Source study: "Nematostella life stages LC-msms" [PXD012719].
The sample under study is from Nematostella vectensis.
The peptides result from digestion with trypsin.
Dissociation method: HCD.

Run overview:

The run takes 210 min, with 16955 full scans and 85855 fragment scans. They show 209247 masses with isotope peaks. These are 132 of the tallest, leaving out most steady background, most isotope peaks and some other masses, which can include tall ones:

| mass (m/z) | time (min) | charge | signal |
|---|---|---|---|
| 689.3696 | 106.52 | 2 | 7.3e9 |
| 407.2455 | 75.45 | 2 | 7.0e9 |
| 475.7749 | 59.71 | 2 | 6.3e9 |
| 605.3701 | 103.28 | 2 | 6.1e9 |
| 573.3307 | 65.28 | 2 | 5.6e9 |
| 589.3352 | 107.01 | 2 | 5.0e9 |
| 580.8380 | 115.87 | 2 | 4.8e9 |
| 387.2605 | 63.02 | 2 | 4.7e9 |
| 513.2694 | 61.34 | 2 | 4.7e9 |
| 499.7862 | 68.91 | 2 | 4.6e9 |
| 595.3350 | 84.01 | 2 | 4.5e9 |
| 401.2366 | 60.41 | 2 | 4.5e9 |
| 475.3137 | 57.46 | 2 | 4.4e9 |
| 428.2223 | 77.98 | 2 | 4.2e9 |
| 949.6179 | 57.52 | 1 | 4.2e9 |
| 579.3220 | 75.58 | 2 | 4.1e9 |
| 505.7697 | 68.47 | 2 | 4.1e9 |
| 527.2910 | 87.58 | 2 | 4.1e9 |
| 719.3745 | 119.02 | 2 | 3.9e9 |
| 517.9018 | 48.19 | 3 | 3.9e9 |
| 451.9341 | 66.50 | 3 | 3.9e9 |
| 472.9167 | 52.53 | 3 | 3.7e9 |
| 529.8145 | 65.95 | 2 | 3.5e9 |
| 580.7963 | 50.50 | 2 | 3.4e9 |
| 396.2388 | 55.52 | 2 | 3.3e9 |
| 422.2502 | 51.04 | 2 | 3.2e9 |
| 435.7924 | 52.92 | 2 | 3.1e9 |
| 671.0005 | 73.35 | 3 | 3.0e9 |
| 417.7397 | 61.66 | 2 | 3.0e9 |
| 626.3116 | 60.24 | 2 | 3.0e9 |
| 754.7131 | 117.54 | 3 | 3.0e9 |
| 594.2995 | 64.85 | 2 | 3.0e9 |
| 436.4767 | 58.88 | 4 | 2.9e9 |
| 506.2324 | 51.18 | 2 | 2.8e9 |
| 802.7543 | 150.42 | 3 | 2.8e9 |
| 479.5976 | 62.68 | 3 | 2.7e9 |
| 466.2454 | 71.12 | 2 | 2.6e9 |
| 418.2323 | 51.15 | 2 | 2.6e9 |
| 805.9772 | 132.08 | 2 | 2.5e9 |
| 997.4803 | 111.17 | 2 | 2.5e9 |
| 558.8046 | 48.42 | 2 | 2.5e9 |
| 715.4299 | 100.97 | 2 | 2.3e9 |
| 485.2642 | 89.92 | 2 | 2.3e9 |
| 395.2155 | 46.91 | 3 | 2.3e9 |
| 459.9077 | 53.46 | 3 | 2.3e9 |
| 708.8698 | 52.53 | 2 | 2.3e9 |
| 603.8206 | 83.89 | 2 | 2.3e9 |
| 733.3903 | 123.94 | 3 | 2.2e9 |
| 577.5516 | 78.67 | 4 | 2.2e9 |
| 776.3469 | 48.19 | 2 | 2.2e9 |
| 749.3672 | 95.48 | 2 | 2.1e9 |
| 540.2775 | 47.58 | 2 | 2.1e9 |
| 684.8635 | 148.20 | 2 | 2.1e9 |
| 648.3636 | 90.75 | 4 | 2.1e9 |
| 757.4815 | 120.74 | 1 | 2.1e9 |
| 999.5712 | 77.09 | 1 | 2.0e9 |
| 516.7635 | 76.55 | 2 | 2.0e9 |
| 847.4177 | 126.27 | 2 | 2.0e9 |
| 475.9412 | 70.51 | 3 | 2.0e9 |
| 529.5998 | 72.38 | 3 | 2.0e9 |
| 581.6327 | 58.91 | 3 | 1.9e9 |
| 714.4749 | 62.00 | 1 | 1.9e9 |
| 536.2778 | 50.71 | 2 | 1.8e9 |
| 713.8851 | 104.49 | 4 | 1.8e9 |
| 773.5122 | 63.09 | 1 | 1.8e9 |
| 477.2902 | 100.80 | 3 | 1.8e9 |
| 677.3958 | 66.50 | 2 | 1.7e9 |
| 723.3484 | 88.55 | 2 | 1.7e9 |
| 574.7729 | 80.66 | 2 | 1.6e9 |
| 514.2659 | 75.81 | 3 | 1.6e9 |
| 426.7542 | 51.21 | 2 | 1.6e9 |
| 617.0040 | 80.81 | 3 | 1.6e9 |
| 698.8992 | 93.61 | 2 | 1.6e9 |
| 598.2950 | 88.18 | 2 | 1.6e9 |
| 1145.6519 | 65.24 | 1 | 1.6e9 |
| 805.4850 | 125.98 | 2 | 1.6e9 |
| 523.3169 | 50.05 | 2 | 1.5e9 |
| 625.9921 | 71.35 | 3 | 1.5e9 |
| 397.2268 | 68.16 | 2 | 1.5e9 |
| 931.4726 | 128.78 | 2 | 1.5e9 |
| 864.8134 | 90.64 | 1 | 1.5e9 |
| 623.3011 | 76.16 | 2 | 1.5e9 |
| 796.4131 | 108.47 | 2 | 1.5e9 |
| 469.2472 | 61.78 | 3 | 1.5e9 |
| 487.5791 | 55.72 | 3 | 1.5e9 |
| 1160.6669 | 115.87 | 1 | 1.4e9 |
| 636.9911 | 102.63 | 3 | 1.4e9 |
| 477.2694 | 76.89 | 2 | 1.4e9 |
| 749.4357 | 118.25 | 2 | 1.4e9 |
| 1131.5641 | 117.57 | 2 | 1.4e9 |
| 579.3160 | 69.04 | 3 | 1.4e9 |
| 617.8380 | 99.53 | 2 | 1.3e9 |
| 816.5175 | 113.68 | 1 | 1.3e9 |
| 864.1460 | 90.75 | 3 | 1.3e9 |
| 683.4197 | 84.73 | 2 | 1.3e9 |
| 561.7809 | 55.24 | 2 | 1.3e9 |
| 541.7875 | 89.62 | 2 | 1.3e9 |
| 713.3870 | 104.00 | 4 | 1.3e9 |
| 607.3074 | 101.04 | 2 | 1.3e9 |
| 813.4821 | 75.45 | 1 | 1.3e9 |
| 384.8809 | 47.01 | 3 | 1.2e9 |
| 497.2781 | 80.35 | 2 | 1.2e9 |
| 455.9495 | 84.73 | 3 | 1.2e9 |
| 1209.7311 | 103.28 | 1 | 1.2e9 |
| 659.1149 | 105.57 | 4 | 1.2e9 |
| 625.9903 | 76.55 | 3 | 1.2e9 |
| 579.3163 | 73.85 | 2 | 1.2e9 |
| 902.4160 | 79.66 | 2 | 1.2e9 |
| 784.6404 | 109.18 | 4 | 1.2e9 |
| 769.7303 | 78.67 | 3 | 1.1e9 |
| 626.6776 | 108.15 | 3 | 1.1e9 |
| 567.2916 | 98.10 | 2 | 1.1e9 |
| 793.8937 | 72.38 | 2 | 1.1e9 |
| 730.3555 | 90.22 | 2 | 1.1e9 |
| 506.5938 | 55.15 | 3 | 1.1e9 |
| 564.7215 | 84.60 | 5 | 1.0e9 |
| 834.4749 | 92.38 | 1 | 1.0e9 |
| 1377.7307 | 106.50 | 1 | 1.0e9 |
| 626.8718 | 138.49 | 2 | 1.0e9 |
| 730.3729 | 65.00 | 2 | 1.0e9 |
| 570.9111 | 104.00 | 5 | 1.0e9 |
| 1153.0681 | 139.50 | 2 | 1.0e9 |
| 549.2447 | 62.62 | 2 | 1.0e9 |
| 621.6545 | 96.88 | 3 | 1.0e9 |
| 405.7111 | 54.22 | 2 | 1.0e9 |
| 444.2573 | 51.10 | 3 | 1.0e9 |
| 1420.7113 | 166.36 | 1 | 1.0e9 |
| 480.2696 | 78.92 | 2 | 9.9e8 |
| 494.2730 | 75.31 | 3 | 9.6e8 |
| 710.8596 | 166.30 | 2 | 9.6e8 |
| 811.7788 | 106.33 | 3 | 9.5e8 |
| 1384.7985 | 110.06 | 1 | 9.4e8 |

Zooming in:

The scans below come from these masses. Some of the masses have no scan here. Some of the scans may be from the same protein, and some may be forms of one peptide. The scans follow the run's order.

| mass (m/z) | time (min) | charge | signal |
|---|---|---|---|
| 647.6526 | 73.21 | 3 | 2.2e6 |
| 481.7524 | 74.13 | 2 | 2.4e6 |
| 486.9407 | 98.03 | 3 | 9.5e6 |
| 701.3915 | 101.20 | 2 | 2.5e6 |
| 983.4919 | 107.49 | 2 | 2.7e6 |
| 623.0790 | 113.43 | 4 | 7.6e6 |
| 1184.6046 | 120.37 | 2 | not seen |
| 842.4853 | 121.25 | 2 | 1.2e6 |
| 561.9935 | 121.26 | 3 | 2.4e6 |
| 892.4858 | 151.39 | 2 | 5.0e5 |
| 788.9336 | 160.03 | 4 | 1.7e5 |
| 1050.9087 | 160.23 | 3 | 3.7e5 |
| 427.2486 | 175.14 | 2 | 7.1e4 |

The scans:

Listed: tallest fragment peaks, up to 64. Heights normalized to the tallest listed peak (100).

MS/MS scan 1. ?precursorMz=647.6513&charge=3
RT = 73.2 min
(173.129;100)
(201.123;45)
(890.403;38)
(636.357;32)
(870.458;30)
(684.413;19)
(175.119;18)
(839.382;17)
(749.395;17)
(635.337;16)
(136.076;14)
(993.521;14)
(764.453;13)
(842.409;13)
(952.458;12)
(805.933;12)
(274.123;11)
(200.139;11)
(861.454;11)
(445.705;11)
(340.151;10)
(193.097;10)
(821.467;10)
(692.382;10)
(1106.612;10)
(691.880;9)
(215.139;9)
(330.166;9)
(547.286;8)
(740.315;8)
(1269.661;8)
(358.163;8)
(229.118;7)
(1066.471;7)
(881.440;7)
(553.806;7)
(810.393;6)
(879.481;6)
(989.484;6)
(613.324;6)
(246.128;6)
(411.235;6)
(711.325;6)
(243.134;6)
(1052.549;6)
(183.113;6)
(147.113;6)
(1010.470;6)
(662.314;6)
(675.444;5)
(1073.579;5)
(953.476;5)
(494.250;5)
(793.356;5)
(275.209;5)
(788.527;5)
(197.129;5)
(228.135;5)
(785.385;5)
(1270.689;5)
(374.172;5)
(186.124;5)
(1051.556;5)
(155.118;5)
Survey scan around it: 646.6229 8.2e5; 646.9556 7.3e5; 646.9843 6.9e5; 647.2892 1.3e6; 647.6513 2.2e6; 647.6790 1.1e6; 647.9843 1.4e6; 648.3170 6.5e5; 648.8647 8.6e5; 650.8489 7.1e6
Matches: {"HQQQSMVLVPMDSEGVR": 0.99}
Fragment ions: 175.12 y1 | 445.71 y8(2+) | 547.29 y5 | 662.31 y6 | 740.32 b6 | 793.36 y7 | 839.38 b7 | 890.40 y8 | 952.46 b8 | 989.48 y9 | 1051.56 b9
Probable second peptide in the scan: TVELDIYLNDKPVQHR/3 at m/z 647.35, with 201.12 b2 | 330.17 b3 | 636.36 y5 | 764.45 y6 | 879.48 y7 | 993.52 y8 | 1106.61 y9

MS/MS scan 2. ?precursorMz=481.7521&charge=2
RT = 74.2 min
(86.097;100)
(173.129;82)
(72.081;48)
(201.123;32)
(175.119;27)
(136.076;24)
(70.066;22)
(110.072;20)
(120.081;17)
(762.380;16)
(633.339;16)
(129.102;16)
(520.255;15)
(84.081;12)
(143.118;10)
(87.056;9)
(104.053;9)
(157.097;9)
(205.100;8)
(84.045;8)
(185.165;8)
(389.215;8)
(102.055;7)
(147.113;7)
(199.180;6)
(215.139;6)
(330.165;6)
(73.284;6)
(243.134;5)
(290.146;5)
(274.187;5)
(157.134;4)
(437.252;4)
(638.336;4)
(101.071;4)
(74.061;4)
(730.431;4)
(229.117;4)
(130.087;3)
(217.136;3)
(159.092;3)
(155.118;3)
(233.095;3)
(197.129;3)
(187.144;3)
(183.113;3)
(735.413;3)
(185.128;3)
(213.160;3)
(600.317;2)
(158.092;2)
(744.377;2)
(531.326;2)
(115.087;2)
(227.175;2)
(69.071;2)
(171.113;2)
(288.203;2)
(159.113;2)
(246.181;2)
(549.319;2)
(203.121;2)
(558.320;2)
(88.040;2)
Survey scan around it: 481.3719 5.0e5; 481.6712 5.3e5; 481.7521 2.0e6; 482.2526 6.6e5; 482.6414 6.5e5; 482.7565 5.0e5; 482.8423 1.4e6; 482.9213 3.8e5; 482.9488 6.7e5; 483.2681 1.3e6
Matches: {"SLELMVDR": 0.99}
Fragment ions: 72.08 immonium V | 84.05 immonium E-H2O | 86.10 immonium L/I | 88.04 immonium D | 102.06 immonium E | 104.05 immonium M | 158.09 y1-NH3 | 173.13 a2 | 175.12 y1 | 183.11 b2-H2O | 201.12 b2 | 215.14 internal-LE-CO | 243.13 internal-LE | 290.15 y2 | 330.17 b3 | 389.22 y3 | 520.26 y4 | 633.34 y5 | 744.38 y6-H2O | 762.38 y6

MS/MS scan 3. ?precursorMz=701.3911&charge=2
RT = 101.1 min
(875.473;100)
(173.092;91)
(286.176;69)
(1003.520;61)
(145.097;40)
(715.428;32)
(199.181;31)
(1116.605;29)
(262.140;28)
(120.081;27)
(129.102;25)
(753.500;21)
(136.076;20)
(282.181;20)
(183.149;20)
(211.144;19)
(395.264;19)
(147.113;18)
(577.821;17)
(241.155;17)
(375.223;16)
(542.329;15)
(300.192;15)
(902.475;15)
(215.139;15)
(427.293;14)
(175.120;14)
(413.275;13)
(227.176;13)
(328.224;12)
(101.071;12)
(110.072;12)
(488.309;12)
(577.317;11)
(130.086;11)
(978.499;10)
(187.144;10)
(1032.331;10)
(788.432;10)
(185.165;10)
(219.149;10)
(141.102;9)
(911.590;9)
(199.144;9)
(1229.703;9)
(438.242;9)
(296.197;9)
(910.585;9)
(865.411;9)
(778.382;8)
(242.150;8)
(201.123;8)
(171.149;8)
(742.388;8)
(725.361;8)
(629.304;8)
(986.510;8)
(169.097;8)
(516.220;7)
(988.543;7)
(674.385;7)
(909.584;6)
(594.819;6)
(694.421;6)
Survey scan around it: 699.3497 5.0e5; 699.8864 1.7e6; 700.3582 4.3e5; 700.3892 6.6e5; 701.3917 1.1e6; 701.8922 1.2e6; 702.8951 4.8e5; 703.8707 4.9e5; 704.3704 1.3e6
Matches: {"TALITNNWLIDK": 0.99}
Fragment ions: 129.10 y1-H2O | 130.09 y1-NH3 | 145.10 a2 | 147.11 y1 | 173.09 b2 | 262.14 y2 | 286.18 b3 | 328.22 internal-LIT | 375.22 y3 | 488.31 y4 | 516.22 internal-TNNW | 674.39 y5 | 788.43 y6 | 902.48 y7 | 1003.52 y8 | 1116.61 y9

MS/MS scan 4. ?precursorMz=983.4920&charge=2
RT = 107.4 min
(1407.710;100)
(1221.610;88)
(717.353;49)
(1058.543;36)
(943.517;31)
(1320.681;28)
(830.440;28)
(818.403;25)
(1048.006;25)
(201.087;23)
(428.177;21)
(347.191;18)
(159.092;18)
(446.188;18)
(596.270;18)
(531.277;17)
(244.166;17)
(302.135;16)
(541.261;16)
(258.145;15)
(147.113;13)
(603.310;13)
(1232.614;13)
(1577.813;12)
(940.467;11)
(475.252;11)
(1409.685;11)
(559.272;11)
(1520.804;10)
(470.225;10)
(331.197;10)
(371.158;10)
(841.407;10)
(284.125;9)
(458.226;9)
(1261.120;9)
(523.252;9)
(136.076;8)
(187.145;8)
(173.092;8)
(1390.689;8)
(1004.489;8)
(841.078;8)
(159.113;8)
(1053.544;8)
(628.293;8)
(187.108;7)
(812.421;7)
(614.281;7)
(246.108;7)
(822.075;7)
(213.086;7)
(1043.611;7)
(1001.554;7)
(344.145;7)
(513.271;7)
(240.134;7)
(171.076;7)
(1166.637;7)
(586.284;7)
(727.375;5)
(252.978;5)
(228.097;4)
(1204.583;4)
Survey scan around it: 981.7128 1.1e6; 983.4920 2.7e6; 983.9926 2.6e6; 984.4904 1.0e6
Matches: {"AETSGISVYDLLNQQAEK": 0.99}
Fragment ions: 136.08 immonium Y | 147.11 y1 | 159.11 internal-SV-CO | 173.09 a2 | 187.11 internal-SV | 201.09 b2 | 228.10 internal-TSG-H2O | 246.11 internal-TSG | 258.15 y2-H2O | 284.13 b3-H2O | 302.14 b3 | 347.19 y3 | 371.16 b4-H2O | 428.18 b5-H2O | 446.19 b5 | 458.23 y4-NH3 | 475.25 y4 | 531.28 a6 | 541.26 b6-H2O | 559.27 b6 | 586.28 y5-NH3 | 603.31 y5 | 628.29 b7-H2O | 717.35 y6 | 812.42 y7-H2O | 830.44 y7 | 943.52 y8 | 1058.54 y9 | 1204.58 y10-NH3 | 1221.61 y10 | 1320.68 y11 | 1390.69 y12-NH3 | 1407.71 y12 | 1520.80 y13 | 1577.81 y14

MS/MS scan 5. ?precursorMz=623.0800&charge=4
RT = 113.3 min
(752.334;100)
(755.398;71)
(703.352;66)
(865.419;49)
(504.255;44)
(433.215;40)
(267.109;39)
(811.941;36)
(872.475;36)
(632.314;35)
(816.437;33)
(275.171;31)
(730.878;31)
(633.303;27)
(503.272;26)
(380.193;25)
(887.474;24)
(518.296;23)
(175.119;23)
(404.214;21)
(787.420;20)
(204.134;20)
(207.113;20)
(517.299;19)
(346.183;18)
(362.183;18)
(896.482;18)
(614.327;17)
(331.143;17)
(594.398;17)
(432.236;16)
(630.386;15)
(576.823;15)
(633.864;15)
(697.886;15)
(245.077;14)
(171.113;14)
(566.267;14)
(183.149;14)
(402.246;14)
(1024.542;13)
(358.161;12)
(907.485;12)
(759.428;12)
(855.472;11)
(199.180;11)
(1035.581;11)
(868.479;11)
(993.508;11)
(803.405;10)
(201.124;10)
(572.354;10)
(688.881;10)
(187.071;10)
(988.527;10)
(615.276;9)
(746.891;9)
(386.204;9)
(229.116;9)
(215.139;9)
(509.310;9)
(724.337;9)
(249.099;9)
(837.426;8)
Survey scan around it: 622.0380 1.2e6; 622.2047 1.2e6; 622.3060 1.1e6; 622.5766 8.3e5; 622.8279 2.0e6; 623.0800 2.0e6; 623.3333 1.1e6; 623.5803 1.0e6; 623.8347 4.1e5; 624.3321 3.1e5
Matches: {"SFISGHILPIEHELLGIEASGNR": 0.90}
Fragment ions: 175.12 y1 | 207.11 a2 | 346.18 y3 | 362.18 internal-IEH-H2O | 380.19 internal-IEH | 433.22 y4 | 504.26 y5 | 615.28 y6-H2O | 633.30 y6 | 730.88 b13(2+) | 787.42 b14(2+) | 803.41 y8 | 855.47 b8 | 872.48 b16(2+)

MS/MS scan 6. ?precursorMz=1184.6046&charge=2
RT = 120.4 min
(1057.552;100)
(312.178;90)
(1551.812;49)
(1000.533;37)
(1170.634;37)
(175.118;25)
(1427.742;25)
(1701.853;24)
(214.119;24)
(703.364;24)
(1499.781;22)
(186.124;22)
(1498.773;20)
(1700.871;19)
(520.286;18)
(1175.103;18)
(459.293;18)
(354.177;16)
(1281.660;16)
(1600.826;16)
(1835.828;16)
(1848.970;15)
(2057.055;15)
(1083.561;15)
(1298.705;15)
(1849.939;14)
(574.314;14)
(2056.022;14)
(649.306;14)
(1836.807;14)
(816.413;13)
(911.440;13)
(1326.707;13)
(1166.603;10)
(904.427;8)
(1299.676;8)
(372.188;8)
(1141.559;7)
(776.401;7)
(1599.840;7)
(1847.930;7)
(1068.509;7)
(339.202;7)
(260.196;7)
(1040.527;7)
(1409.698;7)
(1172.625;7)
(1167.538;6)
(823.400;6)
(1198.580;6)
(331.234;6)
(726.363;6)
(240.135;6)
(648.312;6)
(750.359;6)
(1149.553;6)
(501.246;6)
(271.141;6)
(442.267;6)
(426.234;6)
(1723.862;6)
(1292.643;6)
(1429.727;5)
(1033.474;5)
Matches: {"GLSVSLSGDPQKDIIMWLDHR picked at isotope +1": 0.90}
Fragment ions: 175.12 y1 | 240.14 b3-H2O | 312.18 y2 | 339.20 b4-H2O | 372.19 internal-QKD | 426.23 b5-H2O | 726.36 y5 | 776.40 y12(2+) | 816.41 b9 | 1083.56 y8 | 1175.10 p-H2O(2+) | 1326.71 y10 | 1551.81 y12 | 1723.86 y14 | 2056.02 b19

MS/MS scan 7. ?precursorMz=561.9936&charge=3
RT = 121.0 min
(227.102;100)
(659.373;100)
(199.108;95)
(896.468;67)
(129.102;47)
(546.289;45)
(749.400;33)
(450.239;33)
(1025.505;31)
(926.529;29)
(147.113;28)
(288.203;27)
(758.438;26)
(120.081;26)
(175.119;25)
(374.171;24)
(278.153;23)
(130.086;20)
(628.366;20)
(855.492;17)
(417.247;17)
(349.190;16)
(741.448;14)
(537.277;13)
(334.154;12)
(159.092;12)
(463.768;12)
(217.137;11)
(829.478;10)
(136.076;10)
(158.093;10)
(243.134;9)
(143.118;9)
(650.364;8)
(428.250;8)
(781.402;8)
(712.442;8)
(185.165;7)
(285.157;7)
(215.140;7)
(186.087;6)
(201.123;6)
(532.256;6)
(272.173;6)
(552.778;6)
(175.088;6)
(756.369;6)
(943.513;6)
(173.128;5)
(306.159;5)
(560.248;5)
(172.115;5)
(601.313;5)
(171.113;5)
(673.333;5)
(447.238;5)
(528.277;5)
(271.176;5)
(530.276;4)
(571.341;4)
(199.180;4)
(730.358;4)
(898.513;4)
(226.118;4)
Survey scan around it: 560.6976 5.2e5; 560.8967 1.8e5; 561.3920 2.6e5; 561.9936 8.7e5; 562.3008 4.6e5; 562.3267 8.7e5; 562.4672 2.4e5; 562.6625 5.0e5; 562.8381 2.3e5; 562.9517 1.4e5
Matches: {"KLSLEGINAVLEELR": 0.99}
Fragment ions: 158.09 y1-NH3 | 175.12 y1 | 271.18 y2-NH3 | 285.16 internal-GIN | 288.20 y2 | 417.25 y3 | 428.25 b8(2+) | 463.77 b9(2+) | 528.28 y4-H2O | 546.29 y4 | 571.34 b5 | 628.37 b6 | 659.37 y5 | 741.45 b7 | 758.44 y6 | 829.48 y7 | 855.49 b8 | 926.53 b9 | 943.51 y8

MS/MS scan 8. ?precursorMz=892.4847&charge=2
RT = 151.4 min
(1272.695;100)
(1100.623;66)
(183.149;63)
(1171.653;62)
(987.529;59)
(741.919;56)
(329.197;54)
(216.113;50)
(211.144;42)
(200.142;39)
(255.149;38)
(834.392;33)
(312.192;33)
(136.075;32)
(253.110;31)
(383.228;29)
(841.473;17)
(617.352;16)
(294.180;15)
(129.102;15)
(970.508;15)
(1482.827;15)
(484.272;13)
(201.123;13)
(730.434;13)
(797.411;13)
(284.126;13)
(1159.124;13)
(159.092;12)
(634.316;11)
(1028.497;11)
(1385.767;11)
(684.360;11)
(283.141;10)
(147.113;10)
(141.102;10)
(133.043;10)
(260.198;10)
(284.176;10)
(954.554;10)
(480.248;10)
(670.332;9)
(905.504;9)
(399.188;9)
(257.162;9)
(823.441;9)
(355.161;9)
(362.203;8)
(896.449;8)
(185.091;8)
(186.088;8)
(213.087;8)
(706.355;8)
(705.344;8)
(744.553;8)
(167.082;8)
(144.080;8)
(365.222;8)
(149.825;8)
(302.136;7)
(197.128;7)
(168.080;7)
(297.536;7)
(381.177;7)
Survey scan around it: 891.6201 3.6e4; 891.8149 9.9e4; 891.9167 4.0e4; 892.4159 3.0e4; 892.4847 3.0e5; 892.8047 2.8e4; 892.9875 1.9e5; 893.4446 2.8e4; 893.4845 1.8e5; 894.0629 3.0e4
Matches: {"VSDPITAIQELEEVLK": 0.99}
Fragment ions: 129.10 y1-H2O | 147.11 y1 | 260.20 y2 | 284.13 b3-H2O | 294.18 internal-PIT-H2O | 302.14 b3 | 312.19 internal-PIT | 381.18 b4-H2O | 383.23 internal-PITA | 399.19 b4 | 617.35 y5 | 684.36 b7 | 730.43 y6 | 741.92 y13(2+) | 841.47 y7-H2O | 970.51 y8-NH3 | 987.53 y8 | 1100.62 y9 | 1171.65 y10 | 1272.70 y11 | 1385.77 y12 | 1482.83 y13

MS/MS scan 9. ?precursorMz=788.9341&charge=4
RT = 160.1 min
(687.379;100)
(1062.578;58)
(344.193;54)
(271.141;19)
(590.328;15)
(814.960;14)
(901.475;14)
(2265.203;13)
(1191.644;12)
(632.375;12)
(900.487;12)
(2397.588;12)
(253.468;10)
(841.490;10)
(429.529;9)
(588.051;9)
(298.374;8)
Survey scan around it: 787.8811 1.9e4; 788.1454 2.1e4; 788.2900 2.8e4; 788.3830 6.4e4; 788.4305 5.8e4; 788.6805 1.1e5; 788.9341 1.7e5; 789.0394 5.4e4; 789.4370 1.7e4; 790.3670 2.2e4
Matches: {"VSDPITAIQELEEVLKFPLQGGVPGTSAVR picked at isotope +2": 0.60}
Fragment ions: 344.19 y7(2+) | 590.33 y6 | 687.38 y7 | 900.49 y10

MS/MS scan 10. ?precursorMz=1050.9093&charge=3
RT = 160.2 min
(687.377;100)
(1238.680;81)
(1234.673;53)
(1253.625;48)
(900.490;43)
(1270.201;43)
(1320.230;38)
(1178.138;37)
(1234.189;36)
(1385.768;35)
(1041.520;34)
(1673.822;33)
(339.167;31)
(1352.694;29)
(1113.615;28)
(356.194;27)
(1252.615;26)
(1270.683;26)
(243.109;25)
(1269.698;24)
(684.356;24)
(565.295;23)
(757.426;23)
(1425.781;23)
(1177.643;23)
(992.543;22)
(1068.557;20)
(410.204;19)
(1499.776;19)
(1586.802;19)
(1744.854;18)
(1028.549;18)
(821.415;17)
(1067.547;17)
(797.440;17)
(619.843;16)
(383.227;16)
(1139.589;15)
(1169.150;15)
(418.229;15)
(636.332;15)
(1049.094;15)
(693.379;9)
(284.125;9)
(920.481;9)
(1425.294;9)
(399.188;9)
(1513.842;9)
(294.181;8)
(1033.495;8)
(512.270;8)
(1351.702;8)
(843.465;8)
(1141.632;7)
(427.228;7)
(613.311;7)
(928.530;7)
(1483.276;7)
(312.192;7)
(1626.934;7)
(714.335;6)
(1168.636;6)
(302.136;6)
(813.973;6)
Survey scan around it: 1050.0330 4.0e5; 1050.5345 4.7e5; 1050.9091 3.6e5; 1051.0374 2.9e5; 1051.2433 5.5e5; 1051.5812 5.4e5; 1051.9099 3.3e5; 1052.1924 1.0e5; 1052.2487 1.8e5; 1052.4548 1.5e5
Relative to scan 8, this peptide measures about 1366.75 Da heavier. Shared peaks include scan 8's b3, b4 and b7. Shifted by that mass, divided by the ion's charge: that scan's y1 to 1513.84 (y15 here), y2 to 1626.93 (y16 here), y13(2+) to 1425.29 (y27(2+) here).
Matches: {"VSDPITAIQELEEVLKFPLQGGVPGTSAVR": 0.99}
Fragment ions: 243.11 internal-QGG | 284.13 b3-H2O | 294.18 internal-PIT-H2O | 302.14 b3 | 312.19 internal-PIT | 356.19 internal-LQGG | 383.23 internal-PITA | 399.19 b4 | 512.27 b5 | 613.31 b6 | 619.84 y13(2+) | 684.36 b7 | 687.38 y7 | 693.38 y14(2+) | 757.43 y15(2+) | 797.44 b8 | 813.97 y16(2+) | 843.47 y9 | 900.49 y10 | 992.54 y19(2+) | 1028.55 y11 | 1049.09 y20(2+) | 1113.62 y21(2+) | 1141.63 y12 | 1168.64 y22-H2O(2+) | 1177.64 y22(2+) | 1178.14 y22(2+)+i | 1234.19 y23(2+) | 1238.68 y13 | 1269.70 y24(2+) | 1270.20 y24(2+)+i | 1320.23 y25(2+) | 1351.70 b26-NH3(2+) | 1385.77 y14 | 1425.29 y27(2+) | 1513.84 y15 | 1626.93 y16

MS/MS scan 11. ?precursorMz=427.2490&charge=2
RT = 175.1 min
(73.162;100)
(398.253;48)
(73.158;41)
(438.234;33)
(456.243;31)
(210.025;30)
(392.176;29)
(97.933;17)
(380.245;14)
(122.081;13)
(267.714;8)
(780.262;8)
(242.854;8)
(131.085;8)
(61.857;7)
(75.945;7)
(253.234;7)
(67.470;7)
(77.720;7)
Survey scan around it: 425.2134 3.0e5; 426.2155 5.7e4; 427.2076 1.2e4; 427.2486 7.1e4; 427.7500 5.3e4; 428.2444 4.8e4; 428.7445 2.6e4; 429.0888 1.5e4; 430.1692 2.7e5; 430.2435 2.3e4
Matches: no peptide assigned

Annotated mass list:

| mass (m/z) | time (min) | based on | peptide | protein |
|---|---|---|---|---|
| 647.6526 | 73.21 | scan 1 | HQQQSMVLVPMDSEGVR | Acyl-CoA dehydrogenase family member 10 (A7S305) |
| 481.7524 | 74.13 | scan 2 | SLELMVDR | Acyl-CoA dehydrogenase family member 10 (A7S305) |
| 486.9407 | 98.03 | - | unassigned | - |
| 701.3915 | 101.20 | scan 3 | TALITNNWLIDK | Acyl-CoA dehydrogenase family member 10 (A7S305) |
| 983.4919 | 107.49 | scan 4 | AETSGISVYDLLNQQAEK | FGGY carbohydrate kinase domain-containing protein (A7RNK8) |
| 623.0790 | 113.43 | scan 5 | SFISGHILPIEHELLGIEASGNR | Acyl-CoA dehydrogenase family member 10 (A7S305) |
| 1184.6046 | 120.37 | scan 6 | GLSVSLSGDPQKDIIMWLDHR picked at isotope +1 | FGGY carbohydrate kinase domain-containing protein (A7RNK8) |
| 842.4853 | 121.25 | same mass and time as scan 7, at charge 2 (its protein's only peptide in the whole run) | KLSLEGINAVLEELR | Vacuolar protein-sorting-associated protein 25 (A7RRM9) (rests on one peptide) |
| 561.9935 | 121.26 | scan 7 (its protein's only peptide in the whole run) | KLSLEGINAVLEELR | Vacuolar protein-sorting-associated protein 25 (A7RRM9) (rests on one peptide) |
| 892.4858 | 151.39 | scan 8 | VSDPITAIQELEEVLK | Acyl-CoA dehydrogenase family member 10 (A7S305) |
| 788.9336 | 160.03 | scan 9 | VSDPITAIQELEEVLKFPLQGGVPGTSAVR picked at isotope +2 (uncertain) | Acyl-CoA dehydrogenase family member 10 (A7S305), if the peptide is right |
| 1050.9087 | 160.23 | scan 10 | VSDPITAIQELEEVLKFPLQGGVPGTSAVR | Acyl-CoA dehydrogenase family member 10 (A7S305) |
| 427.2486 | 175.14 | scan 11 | unassigned | - |

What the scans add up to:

- Scans 1, 2, 3, 5, 8 and 10: 6 peptides of Acyl-CoA dehydrogenase family member 10 (NEMVEDRAFT_v1g102677, A7S305). These scans cover residues 122-133, 201-230, 628-650, 811-827 and 892-899 of its 1020 residues. Scan 9 may belong here too.
- Scans 4 and 6: 2 peptides of FGGY carbohydrate kinase domain-containing protein (NEMVEDRAFT_v1g199753, A7RNK8). These scans cover residues 92-112 and 357-374 of its 556 residues.